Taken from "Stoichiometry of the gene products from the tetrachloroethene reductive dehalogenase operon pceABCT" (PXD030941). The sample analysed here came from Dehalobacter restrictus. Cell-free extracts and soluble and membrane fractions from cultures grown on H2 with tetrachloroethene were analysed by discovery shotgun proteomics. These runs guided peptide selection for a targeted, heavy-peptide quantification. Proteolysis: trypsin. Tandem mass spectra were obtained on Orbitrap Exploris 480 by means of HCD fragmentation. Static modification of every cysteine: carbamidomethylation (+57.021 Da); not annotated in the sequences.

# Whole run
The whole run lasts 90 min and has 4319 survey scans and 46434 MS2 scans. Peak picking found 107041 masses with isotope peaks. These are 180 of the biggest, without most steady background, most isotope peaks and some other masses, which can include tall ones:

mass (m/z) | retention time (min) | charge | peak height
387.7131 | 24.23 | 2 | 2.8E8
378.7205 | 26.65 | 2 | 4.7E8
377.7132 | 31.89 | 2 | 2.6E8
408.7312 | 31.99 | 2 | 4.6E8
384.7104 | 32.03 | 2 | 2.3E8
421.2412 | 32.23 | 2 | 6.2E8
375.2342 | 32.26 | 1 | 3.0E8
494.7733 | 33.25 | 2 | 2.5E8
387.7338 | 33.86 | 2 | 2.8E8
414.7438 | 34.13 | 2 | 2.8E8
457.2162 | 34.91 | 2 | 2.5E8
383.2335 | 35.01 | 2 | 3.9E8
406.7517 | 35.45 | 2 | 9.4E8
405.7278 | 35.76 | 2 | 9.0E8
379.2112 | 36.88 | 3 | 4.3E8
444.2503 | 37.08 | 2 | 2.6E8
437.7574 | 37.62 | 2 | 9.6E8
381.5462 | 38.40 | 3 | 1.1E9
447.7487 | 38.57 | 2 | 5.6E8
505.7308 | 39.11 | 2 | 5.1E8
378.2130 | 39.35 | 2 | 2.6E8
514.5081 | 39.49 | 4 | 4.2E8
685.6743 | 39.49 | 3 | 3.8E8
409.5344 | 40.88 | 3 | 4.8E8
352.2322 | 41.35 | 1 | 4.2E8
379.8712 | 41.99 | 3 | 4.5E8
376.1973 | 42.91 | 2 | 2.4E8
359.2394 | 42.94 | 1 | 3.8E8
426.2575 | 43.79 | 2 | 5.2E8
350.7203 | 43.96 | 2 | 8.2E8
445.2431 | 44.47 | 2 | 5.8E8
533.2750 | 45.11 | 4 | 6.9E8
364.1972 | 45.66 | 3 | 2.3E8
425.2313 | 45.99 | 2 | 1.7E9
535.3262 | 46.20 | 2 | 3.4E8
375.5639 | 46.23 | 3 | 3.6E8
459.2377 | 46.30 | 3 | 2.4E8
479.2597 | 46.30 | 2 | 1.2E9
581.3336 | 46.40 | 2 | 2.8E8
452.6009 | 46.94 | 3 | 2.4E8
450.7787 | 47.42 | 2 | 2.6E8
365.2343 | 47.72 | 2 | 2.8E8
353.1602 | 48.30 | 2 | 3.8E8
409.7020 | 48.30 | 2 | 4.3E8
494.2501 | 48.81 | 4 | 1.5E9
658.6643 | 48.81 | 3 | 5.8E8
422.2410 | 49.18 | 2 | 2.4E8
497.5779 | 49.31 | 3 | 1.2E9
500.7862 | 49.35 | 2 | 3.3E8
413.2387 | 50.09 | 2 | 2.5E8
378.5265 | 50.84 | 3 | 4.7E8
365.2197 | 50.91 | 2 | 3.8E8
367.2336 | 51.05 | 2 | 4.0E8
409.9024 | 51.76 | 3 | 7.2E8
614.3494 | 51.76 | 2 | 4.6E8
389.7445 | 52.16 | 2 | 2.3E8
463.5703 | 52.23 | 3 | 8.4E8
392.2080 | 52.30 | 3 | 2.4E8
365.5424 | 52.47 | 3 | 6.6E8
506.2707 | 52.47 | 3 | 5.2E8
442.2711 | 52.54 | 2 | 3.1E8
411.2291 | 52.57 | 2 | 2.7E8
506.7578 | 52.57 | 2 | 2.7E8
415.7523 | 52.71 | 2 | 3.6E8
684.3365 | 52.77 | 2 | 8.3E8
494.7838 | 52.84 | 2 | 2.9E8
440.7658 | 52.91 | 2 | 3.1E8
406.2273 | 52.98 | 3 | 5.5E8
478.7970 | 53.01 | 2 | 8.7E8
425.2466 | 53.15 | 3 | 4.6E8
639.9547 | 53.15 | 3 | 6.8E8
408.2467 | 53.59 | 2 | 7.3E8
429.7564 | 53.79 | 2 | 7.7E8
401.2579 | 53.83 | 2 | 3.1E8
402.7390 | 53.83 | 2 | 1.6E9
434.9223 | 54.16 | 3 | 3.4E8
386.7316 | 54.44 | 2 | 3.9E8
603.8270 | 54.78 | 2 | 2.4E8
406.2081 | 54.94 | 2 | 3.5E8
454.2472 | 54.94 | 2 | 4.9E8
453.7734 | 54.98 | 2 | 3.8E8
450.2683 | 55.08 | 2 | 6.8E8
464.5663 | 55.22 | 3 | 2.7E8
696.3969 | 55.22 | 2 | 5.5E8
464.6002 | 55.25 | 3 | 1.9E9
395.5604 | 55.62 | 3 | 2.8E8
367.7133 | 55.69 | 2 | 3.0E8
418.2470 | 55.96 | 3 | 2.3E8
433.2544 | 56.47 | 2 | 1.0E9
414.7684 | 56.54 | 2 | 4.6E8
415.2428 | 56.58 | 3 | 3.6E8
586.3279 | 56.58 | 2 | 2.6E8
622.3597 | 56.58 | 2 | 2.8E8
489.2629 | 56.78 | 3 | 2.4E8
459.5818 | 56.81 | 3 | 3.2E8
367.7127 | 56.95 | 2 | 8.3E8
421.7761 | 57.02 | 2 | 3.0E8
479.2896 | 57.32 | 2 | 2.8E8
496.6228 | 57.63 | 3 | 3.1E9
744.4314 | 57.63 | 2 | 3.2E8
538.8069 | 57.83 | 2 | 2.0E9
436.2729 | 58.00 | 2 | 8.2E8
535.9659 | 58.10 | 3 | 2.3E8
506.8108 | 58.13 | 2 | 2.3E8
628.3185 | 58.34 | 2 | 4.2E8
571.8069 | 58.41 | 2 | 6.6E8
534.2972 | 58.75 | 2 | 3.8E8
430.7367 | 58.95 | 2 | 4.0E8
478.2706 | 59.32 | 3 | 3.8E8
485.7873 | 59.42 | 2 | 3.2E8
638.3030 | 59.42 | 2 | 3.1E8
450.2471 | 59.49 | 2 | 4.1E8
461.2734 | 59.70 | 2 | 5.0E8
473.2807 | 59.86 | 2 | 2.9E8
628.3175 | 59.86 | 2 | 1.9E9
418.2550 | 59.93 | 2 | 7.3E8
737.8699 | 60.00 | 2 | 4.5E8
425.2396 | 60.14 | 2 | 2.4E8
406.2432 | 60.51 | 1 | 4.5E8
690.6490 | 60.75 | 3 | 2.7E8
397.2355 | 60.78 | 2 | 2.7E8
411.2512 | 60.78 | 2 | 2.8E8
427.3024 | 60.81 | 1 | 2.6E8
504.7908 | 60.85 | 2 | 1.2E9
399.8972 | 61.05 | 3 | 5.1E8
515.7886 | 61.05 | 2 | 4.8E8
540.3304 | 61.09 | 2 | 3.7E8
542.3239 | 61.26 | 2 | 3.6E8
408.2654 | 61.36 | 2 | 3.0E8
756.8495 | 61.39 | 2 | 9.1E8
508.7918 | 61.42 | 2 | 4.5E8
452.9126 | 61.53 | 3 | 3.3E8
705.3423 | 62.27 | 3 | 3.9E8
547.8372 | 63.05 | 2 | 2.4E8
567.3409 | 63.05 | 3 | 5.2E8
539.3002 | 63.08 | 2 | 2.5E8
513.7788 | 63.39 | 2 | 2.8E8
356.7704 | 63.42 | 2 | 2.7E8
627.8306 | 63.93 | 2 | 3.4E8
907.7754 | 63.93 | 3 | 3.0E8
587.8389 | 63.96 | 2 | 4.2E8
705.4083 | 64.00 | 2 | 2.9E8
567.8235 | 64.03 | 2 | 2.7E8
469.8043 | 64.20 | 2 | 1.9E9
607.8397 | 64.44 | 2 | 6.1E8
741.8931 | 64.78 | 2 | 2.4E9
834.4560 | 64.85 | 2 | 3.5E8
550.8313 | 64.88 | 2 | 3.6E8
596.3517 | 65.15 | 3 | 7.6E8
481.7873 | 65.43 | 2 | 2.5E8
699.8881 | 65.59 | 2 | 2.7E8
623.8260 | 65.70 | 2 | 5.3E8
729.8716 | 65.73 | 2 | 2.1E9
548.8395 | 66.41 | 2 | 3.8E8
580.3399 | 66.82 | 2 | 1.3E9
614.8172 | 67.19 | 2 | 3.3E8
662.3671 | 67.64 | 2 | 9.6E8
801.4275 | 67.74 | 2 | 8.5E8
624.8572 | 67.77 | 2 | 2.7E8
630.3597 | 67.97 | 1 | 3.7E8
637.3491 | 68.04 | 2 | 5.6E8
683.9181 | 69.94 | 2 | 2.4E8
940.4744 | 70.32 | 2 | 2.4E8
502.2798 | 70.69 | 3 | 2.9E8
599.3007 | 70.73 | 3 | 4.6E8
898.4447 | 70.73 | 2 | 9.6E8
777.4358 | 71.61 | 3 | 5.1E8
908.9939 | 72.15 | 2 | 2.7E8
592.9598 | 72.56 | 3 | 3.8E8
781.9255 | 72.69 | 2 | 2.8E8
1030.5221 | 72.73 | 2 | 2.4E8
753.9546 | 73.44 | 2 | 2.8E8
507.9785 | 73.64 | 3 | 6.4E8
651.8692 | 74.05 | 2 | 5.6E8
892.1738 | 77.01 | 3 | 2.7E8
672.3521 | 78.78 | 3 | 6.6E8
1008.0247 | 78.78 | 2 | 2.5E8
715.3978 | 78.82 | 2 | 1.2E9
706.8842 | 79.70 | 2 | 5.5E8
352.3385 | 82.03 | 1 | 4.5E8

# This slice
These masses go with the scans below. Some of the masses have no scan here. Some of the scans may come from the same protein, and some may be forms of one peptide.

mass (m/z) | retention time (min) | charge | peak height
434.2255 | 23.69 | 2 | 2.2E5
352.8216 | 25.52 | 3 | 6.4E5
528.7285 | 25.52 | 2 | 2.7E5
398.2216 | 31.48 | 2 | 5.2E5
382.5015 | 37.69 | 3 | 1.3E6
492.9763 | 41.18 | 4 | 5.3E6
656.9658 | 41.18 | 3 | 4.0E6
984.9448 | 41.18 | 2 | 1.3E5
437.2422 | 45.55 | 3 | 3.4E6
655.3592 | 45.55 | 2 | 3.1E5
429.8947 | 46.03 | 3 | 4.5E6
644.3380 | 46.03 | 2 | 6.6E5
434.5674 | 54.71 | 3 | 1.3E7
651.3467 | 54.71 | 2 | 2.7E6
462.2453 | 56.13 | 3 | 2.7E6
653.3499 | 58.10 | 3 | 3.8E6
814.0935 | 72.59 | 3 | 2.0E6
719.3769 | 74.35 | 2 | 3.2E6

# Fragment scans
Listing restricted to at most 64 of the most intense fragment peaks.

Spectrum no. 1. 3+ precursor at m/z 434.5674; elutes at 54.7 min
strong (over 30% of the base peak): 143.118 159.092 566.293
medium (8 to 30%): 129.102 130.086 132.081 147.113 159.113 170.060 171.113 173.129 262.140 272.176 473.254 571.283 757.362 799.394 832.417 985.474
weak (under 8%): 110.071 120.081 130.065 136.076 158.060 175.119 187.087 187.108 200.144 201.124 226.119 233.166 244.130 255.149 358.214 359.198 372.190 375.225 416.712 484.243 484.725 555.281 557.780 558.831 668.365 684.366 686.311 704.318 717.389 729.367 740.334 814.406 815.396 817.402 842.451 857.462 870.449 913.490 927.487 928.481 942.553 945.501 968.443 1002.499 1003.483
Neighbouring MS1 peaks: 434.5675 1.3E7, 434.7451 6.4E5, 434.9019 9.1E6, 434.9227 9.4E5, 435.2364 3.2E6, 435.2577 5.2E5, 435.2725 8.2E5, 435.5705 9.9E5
Best hit: GIWLDRGELDK (0.99)
From: Transcription factor zinc-finger domain-containing protein (GQ588_08550, A0A857DJ93)
Fragment ions: y1-H2O at 129.10, y1-NH3 at 130.09, a2 at 143.12, y1 at 147.11, immonium W at 159.09, b2 at 171.11, y2-H2O at 244.13, y2 at 262.14, y6++ at 359.20, y3 at 375.23, y7++ at 416.71, y8++ at 473.25, y9-NH3++ at 557.78, y9++ at 566.29, y6 at 717.39, y7-H2O at 814.41, y7-NH3 at 815.40, y7 at 832.42, y8-H2O at 927.49, y8-NH3 at 928.48, y8 at 945.50

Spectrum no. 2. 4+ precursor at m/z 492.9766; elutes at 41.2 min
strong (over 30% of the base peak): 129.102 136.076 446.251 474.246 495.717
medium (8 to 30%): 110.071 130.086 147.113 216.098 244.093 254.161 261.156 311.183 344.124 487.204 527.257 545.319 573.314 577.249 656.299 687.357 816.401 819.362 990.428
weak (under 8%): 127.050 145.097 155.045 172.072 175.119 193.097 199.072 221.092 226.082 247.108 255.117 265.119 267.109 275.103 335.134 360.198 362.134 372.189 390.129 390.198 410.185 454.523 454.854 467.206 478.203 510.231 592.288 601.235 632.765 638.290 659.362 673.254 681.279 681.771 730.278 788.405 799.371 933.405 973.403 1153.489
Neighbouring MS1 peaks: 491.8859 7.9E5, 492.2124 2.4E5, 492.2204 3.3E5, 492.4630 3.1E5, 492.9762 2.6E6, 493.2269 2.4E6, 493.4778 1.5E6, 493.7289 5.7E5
Best hit: RPGYVNEYGNYEHENK (0.99)
From: Transcription factor zinc-finger domain-containing protein (GQ588_08550, A0A857DJ93)
Fragment ions: immonium H at 110.07, y1-H2O at 129.10, y1-NH3 at 130.09, immonium Y at 136.08, y1 at 147.11, int(GN) at 172.07, int(GY-CO) at 193.10, int(NE-CO) at 216.10, int(GY) at 221.09, int(NE-H2O) at 226.08, int(NE) at 244.09, b2 at 254.16, y2 at 261.16, int(EH) at 267.11, b3 at 311.18, int(YGN) at 335.13, y3-H2O at 372.19, y3 at 390.20, y6++ at 410.19, a4 at 446.25, y7++ at 467.21, b4 at 474.25, y8-NH3++ at 487.20, y8++ at 495.72, y4-NH3 at 510.23, y4 at 527.26, a5 at 545.32, b5 at 573.31, y9++ at 577.25, y10-H2O++ at 632.77, y5-H2O at 638.29, y5 at 656.30, a6 at 659.36, b6 at 687.36, a7 at 788.41, b7-NH3 at 799.37, b7 at 816.40, y6 at 819.36, y7 at 933.41, y8-NH3 at 973.40, y8 at 990.43, y9 at 1153.49

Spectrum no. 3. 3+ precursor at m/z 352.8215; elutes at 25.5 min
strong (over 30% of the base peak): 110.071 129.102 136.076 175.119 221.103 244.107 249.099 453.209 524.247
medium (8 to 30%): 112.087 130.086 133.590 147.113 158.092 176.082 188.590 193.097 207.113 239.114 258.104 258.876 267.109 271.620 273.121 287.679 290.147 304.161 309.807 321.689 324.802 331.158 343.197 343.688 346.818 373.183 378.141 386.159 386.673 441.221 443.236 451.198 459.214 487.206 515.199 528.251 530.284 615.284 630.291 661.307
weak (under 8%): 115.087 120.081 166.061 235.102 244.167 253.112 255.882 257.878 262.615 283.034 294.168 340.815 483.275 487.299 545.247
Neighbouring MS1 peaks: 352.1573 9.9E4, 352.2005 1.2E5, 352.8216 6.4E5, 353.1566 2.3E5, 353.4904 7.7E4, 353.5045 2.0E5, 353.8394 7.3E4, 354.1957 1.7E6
Best hit: EHEHAYDR (0.99)
From: Transcription factor zinc-finger domain-containing protein (GQ588_08550, A0A857DJ93)
Fragment ions: immonium H at 110.07, immonium R-NH3 at 112.09, immonium Y at 136.08, y1-NH3 at 158.09, y1 at 175.12, a2 at 239.11, b2-H2O at 249.10, b4-H2O++ at 258.10, b2 at 267.11, y2-NH3 at 273.12, y2 at 290.15, y7+++ at 309.81, y5++ at 331.16, parent-H2O+++ at 346.82, b3-H2O at 378.14, y6-H2O++ at 386.67, y3 at 453.21, b4-H2O at 515.20, y4 at 524.25, y5 at 661.31

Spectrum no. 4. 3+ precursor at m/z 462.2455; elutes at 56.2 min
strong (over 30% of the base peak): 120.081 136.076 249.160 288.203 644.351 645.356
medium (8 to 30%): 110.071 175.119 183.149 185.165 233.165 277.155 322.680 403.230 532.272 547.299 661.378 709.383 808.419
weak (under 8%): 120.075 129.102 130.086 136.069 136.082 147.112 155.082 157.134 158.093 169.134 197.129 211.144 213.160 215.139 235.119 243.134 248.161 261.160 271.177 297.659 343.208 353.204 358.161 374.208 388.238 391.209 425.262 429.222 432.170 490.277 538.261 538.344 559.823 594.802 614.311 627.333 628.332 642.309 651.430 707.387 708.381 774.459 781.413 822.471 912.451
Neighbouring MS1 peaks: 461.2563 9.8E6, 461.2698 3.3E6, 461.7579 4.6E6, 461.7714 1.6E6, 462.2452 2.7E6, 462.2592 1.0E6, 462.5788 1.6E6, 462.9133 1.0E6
Best hit: VPIYMHPGFPAR (0.99)
From: Amidohydrolase family protein (GQ588_06810, A0A857DHV4)
Fragment ions: immonium H at 110.07, immonium F at 120.08, immonium Y at 136.08, y1-NH3 at 158.09, a2 at 169.13, y1 at 175.12, b2 at 197.13, y6++ at 322.68, y3 at 343.21, int(PIY) at 374.21, y7++ at 391.21, y11+++ at 429.22, int(YMH) at 432.17, y4 at 490.28, y9++ at 538.26, y5 at 547.30, y10++ at 594.80, int(PIYMH) at 642.31, y6 at 644.35, y7 at 781.41, y8 at 912.45

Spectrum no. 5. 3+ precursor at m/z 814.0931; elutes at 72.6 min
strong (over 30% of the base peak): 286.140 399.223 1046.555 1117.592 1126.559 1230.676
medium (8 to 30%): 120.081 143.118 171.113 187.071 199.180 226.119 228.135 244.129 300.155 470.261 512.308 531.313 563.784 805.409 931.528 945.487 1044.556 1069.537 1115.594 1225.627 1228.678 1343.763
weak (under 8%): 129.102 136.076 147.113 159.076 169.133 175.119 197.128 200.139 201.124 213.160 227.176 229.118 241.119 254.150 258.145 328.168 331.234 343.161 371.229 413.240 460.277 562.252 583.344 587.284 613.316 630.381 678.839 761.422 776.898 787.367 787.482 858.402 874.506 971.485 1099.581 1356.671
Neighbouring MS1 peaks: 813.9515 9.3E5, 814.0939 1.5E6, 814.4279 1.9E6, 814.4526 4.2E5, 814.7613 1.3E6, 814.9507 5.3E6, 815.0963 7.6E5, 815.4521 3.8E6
Best hit: VGSVFDLLGPVMVGPSSSHTAGAVR (0.90)
From: L-serine deaminase (sdaAB, A0A857DHE7)
Fragment ions: immonium F at 120.08, a2 at 129.10, y1 at 175.12, b3-H2O at 226.12, b3 at 244.13, y12++ at 563.78, b6-H2O at 587.28, y13++ at 613.32, y14++ at 678.84, y16++ at 776.90, y17++ at 805.41, y11 at 1069.54, y12 at 1126.56, y13 at 1225.63, y14 at 1356.67

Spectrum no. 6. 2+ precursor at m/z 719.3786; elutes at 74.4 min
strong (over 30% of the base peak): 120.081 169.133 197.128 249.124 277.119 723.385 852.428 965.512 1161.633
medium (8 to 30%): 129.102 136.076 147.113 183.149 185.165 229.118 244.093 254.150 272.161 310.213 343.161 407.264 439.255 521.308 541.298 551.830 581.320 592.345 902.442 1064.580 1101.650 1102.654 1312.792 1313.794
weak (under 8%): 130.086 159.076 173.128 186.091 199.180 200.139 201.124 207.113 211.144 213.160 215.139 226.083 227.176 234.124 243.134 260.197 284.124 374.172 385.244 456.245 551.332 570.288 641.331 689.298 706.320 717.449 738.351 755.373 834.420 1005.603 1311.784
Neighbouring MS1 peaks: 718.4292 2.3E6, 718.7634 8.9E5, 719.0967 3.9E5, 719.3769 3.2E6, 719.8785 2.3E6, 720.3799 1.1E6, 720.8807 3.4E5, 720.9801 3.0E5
Best hit: FEPVLEMANFLK (0.99)
From: Amidohydrolase family protein (GQ588_06810, A0A857DHV4)
Fragment ions: immonium F at 120.08, y1-H2O at 129.10, y1-NH3 at 130.09, y1 at 147.11, int(PV-CO) at 169.13, int(VL-CO) at 185.17, int(PV) at 197.13, int(VL) at 213.16, int(LE-CO) at 215.14, int(LE) at 243.13, a2 at 249.12, y2 at 260.20, b2 at 277.12, int(PVL) at 310.21, b3 at 374.17, y3 at 407.26, int(EPVL) at 439.26, y4 at 521.31, y10++ at 581.32, y5 at 592.35, int(PVLEMA) at 641.33, y6 at 723.39, y7-H2O at 834.42, y7 at 852.43, y8 at 965.51, y9 at 1064.58, y10 at 1161.63

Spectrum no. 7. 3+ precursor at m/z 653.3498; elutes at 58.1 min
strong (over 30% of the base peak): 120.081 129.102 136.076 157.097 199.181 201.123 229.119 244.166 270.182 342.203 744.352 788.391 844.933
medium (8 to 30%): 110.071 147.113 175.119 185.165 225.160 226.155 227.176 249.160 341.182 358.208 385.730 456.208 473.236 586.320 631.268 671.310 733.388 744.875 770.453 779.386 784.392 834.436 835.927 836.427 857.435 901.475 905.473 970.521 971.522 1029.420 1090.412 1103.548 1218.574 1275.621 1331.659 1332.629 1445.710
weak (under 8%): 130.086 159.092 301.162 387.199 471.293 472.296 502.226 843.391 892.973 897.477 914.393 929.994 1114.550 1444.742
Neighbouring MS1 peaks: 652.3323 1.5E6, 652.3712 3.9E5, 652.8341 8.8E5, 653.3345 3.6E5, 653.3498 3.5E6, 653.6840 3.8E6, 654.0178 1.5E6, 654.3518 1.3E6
Best hit: GVLLSGRPSADATFLDNPK (0.98)
From: Amidohydrolase family protein (GQ588_06810, A0A857DHV4)
Fragment ions: immonium F at 120.08, a2 at 129.10, y1-NH3 at 130.09, y1 at 147.11, b2 at 157.10, int(LL-CO) at 199.18, int(LS) at 201.12, y2-H2O at 226.16, int(LL) at 227.18, int(LD) at 229.12, y2 at 244.17, b3 at 270.18, int(SGR) at 301.16, y3-NH3 at 341.18, y3 at 358.21, y4-NH3 at 456.21, y4 at 473.24, y5 at 586.32, y6 at 733.39, y14++ at 744.88, y15-H2O++ at 779.39, y15++ at 788.39, y7 at 834.44, y16-H2O++ at 835.93, y16-NH3++ at 836.43, y16++ at 844.93, y17++ at 901.48, y8 at 905.47, y12 at 1275.62

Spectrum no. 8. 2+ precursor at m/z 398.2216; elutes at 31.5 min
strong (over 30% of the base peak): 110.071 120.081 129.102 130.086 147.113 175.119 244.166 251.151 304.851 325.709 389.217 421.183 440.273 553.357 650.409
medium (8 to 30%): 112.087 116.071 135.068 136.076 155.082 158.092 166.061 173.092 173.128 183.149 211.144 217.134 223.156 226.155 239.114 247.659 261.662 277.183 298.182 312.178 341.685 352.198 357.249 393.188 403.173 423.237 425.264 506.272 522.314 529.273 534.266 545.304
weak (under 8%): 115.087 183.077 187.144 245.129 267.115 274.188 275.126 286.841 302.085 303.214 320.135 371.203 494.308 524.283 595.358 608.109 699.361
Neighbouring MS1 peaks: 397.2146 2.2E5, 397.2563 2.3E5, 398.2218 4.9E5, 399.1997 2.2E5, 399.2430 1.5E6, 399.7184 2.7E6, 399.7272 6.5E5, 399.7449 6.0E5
Best hit: EATHLPK (0.99)
From: Amidohydrolase family protein (GQ588_06810, A0A857DHV4)
Fragment ions: immonium H at 110.07, y1-H2O at 129.10, y1-NH3 at 130.09, y1 at 147.11, a2 at 173.09, b2-H2O at 183.08, y2-H2O at 226.16, y2 at 244.17, y4++ at 247.66, y5++ at 298.18, int(THL) at 352.20, y3 at 357.25, parent-H2O++ at 389.22, b4-H2O at 421.18, int(ATHL) at 423.24, y4 at 494.31, b5-H2O at 534.27, y5 at 595.36

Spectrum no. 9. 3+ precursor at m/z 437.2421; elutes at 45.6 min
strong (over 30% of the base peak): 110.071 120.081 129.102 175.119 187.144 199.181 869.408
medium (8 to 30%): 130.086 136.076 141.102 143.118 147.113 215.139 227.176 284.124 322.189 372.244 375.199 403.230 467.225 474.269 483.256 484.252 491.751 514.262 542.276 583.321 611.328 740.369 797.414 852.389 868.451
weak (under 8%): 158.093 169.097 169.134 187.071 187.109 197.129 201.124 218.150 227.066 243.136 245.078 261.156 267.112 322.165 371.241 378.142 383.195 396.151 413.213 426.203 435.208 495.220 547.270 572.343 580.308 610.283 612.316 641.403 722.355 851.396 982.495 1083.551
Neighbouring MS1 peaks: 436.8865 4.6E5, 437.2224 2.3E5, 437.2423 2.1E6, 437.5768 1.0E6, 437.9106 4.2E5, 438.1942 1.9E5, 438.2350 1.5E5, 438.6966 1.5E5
Best hit: IITIEEHVNNK (0.99)
From: Amidohydrolase family protein (GQ588_06810, A0A857DHV4)
Fragment ions: immonium H at 110.07, y1-H2O at 129.10, y1-NH3 at 130.09, y1 at 147.11, a2 at 199.18, b2 at 227.18, y2 at 261.16, y3 at 375.20, int(EEH-H2O) at 378.14, int(EEH) at 396.15, y7-H2O++ at 426.20, y7++ at 435.21, y4 at 474.27, y8++ at 491.75, int(EEHV) at 495.22, y9++ at 542.28, y5 at 611.33, y6-H2O at 722.36, y6 at 740.37, y7-H2O at 851.40, y7-NH3 at 852.39, y7 at 869.41, y8 at 982.50, y9 at 1083.55
Likely interfering peptide: EDVPADVVAHEK/3 at m/z 436.89, with b2 at 245.08, y3 at 413.21, y4 at 484.25, y5 at 583.32, y7 at 797.41, y8 at 868.45

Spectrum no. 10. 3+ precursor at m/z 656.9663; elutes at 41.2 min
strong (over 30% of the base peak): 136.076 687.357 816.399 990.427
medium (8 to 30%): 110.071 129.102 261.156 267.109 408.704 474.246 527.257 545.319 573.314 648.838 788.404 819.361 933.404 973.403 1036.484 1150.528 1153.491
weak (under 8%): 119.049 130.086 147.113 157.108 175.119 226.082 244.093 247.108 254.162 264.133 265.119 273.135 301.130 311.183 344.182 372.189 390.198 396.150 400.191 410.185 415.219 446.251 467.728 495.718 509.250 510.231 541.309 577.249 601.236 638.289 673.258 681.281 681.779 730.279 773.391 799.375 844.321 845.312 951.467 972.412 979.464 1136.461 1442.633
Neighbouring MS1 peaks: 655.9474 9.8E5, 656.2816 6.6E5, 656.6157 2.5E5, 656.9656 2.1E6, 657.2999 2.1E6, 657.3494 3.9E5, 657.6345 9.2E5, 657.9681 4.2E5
Same neutral mass as scan 2, at another charge and at about the same time. The peaks in common include that scan's y4, y6, y6++, y7, y8, y8++, y9 and y9++.
Best hit: RPGYVNEYGNYEHENK (0.99)
From: Transcription factor zinc-finger domain-containing protein (GQ588_08550, A0A857DJ93)
Fragment ions: immonium H at 110.07, y1-H2O at 129.10, y1-NH3 at 130.09, immonium Y at 136.08, y1 at 147.11, int(NE-H2O) at 226.08, int(NE) at 244.09, b2 at 254.16, y2 at 261.16, y4++ at 264.13, int(EH) at 267.11, b3 at 311.18, b6++ at 344.18, y3-H2O at 372.19, y3 at 390.20, int(EHE) at 396.15, b7-NH3++ at 400.19, b7++ at 408.70, y6++ at 410.19, a4 at 446.25, b4 at 474.25, y8++ at 495.72, y4-H2O at 509.25, y4-NH3 at 510.23, y4 at 527.26, a5 at 545.32, b5 at 573.31, y9++ at 577.25, y5-H2O at 638.29, b6 at 687.36, a7 at 788.40, b7-NH3 at 799.38, b7 at 816.40, y6 at 819.36, y7 at 933.40, a8 at 951.47, y8-H2O at 972.41, y8-NH3 at 973.40, b8 at 979.46, y8 at 990.43, b9 at 1036.48, y9-NH3 at 1136.46, b10 at 1150.53, y9 at 1153.49, b12 at 1442.63

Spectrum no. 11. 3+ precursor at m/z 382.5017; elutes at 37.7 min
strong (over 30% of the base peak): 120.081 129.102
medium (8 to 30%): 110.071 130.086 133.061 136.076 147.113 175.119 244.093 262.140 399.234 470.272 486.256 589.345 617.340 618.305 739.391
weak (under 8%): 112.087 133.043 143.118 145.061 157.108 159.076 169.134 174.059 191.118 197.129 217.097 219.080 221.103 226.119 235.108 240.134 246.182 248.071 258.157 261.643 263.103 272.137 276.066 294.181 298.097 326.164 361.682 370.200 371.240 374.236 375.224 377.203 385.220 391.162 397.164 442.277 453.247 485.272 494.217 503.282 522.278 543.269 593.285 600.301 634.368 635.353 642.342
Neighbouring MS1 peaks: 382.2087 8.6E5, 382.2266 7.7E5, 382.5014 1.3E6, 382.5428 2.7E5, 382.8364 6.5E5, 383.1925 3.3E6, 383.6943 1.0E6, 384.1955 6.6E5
Best hit: MDCPVCHVK (0.99)
From: Transcription factor zinc-finger domain-containing protein (GQ588_08550, A0A857DJ93)
Fragment ions: immonium H at 110.07, y1-H2O at 129.10, y1-NH3 at 130.09, immonium C(cam) at 133.04, y1 at 147.11, a2 at 219.08, y2 at 246.18, y4++ at 272.14, y6-NH3++ at 361.68, y6++ at 370.20, y4 at 543.27, y5 at 642.34, y6 at 739.39

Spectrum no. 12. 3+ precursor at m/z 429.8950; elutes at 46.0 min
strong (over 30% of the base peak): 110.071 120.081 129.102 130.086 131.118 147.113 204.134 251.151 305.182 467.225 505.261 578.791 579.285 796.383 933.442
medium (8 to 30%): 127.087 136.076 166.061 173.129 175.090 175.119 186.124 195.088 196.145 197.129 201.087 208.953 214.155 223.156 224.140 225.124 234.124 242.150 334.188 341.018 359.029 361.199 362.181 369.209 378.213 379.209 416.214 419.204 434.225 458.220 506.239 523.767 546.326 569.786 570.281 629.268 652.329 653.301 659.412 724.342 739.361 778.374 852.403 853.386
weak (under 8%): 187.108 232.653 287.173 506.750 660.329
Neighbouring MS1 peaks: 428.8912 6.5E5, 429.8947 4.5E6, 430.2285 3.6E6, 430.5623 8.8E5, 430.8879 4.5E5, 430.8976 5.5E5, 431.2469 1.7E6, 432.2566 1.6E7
Best hit: IQLHGSFAETGK (0.99)
From: L-serine deaminase (sdaAB, A0A857DHE7)
Fragment ions: immonium H at 110.07, immonium F at 120.08, y1-H2O at 129.10, y1-NH3 at 130.09, y1 at 147.11, y2-H2O at 186.12, y2-NH3 at 187.11, int(HG) at 195.09, int(AE) at 201.09, y2 at 204.13, a2 at 214.16, int(LH-CO) at 223.16, b2-H2O at 224.14, b2-NH3 at 225.12, b2 at 242.15, int(LH) at 251.15, y3-H2O at 287.17, y3 at 305.18, int(QLH) at 379.21, y4-H2O at 416.21, y4 at 434.23, y9-H2O++ at 458.22, y9++ at 467.23, y5 at 505.26, y10++ at 523.77, y11-H2O++ at 578.79, y11-NH3++ at 579.29, y6 at 652.33, y7 at 739.36, y8-H2O at 778.37, y8 at 796.38, y9 at 933.44

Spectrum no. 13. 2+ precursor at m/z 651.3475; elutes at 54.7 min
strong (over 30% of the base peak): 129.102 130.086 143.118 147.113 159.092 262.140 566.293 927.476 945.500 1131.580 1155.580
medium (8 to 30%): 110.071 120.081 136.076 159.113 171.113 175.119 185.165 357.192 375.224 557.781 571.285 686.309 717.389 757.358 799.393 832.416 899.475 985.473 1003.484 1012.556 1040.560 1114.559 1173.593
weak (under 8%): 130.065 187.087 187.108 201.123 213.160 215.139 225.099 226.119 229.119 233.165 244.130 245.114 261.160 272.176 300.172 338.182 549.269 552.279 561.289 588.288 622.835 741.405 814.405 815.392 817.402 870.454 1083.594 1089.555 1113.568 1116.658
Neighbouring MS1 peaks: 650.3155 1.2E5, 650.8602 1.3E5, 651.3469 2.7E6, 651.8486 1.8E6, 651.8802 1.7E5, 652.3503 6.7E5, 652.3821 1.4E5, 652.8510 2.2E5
The same neutral mass as scan 1, at another charge and at about the same time. Recurring here: scan 1's b2, y1, y2, y3, y6, y7, y8 and y9++.
Best hit: GIWLDRGELDK (0.99)
From: Transcription factor zinc-finger domain-containing protein (GQ588_08550, A0A857DJ93)
Fragment ions: y1-H2O at 129.10, y1-NH3 at 130.09, a2 at 143.12, y1 at 147.11, immonium W at 159.09, b2 at 171.11, int(LD-CO) at 201.12, int(LD) at 229.12, y2-H2O at 244.13, y2-NH3 at 245.11, y2 at 262.14, int(IW-CO) at 272.18, int(IW) at 300.17, b3 at 357.19, y3 at 375.22, y9-NH3++ at 557.78, y5 at 561.29, y9++ at 566.29, y10++ at 622.84, y6 at 717.39, b6 at 741.41, y7-H2O at 814.41, y7-NH3 at 815.39, y7 at 832.42, a8 at 899.48, b8 at 927.48, y8 at 945.50, a9 at 1012.56, b9 at 1040.56, y9-H2O at 1113.57, y9-NH3 at 1114.56, y9 at 1131.58, b10 at 1155.58

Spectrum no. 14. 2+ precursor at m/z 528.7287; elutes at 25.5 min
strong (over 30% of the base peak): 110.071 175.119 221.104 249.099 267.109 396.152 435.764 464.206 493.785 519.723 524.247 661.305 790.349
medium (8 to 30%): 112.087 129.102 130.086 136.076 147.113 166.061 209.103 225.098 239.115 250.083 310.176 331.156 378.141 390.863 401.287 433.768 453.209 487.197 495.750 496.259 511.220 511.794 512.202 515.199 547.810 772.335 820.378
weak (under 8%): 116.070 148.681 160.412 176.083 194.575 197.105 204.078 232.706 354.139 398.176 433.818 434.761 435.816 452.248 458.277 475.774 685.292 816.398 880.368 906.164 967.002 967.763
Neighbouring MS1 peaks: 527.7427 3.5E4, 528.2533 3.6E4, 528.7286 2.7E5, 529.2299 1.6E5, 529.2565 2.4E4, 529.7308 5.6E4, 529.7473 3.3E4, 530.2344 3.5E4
Same neutral mass as scan 3, at another charge and at about the same time. The peaks in common include that scan's b2, y1, y3, y4, y5 and y5++.
Best hit: EHEHAYDR (0.99)
From: Transcription factor zinc-finger domain-containing protein (GQ588_08550, A0A857DJ93)
Fragment ions: immonium H at 110.07, immonium R-NH3 at 112.09, immonium Y at 136.08, y1 at 175.12, int(HA) at 209.10, a2 at 239.12, b2-H2O at 249.10, b2 at 267.11, y5++ at 331.16, b3-H2O at 378.14, b3 at 396.15, y3 at 453.21, y7++ at 464.21, int(HAYD) at 487.20, b4-H2O at 515.20, parent-H2O++ at 519.72, y4 at 524.25, y5 at 661.31, y6-H2O at 772.34, y6 at 790.35

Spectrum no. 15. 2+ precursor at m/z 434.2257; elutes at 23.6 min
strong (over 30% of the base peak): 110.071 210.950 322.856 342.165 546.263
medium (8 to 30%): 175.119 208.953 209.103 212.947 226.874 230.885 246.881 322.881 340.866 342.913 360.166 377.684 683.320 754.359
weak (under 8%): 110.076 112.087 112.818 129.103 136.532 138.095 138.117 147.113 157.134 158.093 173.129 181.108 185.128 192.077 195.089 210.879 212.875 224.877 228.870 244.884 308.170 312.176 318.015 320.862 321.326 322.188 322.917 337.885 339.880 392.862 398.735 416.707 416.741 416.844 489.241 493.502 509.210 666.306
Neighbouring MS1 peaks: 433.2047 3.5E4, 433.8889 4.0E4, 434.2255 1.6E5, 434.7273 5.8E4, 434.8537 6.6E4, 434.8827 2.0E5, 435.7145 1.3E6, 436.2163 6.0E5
Best hit: IAHGNAER (0.80)
From: Amidohydrolase family protein (GQ588_06810, A0A857DHV4), if the peptide is right
Fragment ions: immonium H at 110.07, immonium R-NH3 at 112.09, a2 at 157.13, y1-NH3 at 158.09, y1 at 175.12, int(AH-CO) at 181.11, b2 at 185.13, int(HG) at 195.09, int(AH) at 209.10, b3 at 322.19, y6++ at 342.17, y7++ at 377.68, y4 at 489.24, y5 at 546.26, y6 at 683.32, y7 at 754.36

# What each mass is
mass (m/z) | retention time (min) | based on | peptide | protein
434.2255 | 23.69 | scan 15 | IAHGNAER (uncertain) | Amidohydrolase family protein (A0A857DHV4), if the peptide is right
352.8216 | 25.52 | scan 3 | EHEHAYDR | Transcription factor zinc-finger domain-containing protein (A0A857DJ93)
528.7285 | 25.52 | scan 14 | EHEHAYDR | Transcription factor zinc-finger domain-containing protein (A0A857DJ93)
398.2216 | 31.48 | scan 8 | EATHLPK | Amidohydrolase family protein (A0A857DHV4)
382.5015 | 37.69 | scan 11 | MDCPVCHVK | Transcription factor zinc-finger domain-containing protein (A0A857DJ93)
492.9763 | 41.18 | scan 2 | RPGYVNEYGNYEHENK | Transcription factor zinc-finger domain-containing protein (A0A857DJ93)
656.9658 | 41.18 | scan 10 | RPGYVNEYGNYEHENK | Transcription factor zinc-finger domain-containing protein (A0A857DJ93)
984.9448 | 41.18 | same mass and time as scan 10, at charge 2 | RPGYVNEYGNYEHENK | Transcription factor zinc-finger domain-containing protein (A0A857DJ93)
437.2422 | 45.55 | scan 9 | IITIEEHVNNK | Amidohydrolase family protein (A0A857DHV4)
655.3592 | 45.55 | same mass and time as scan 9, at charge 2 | IITIEEHVNNK | Amidohydrolase family protein (A0A857DHV4)
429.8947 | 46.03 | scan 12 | IQLHGSFAETGK | sdaAB
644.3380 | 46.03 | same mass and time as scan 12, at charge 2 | IQLHGSFAETGK | sdaAB
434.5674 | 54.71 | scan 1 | GIWLDRGELDK | Transcription factor zinc-finger domain-containing protein (A0A857DJ93)
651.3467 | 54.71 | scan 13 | GIWLDRGELDK | Transcription factor zinc-finger domain-containing protein (A0A857DJ93)
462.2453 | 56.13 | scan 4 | VPIYMHPGFPAR | Amidohydrolase family protein (A0A857DHV4)
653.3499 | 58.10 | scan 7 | GVLLSGRPSADATFLDNPK | Amidohydrolase family protein (A0A857DHV4)
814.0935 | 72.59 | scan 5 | VGSVFDLLGPVMVGPSSSHTAGAVR | sdaAB
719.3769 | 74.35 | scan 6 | FEPVLEMANFLK | Amidohydrolase family protein (A0A857DHV4)

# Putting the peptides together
- Scans 1, 2, 3, 10, 11, 13 and 14: 4 peptides of Transcription factor zinc-finger domain-containing protein (GQ588_08550, A0A857DJ93). These scans cover residues 1-9, 28-38, 53-68 and 73-80 of its 104 residues.
- Scans 4, 6, 7, 8 and 9: 5 peptides of Amidohydrolase family protein (GQ588_06810, A0A857DHV4). These scans cover residues 3-13, 132-174 and 247-253 of its 330 residues. Scan 15 may belong here too.
- Scans 5 and 12: 2 peptides of L-serine deaminase (sdaAB, A0A857DHE7). These scans cover residues 3-27 and 45-56 of its 225 residues.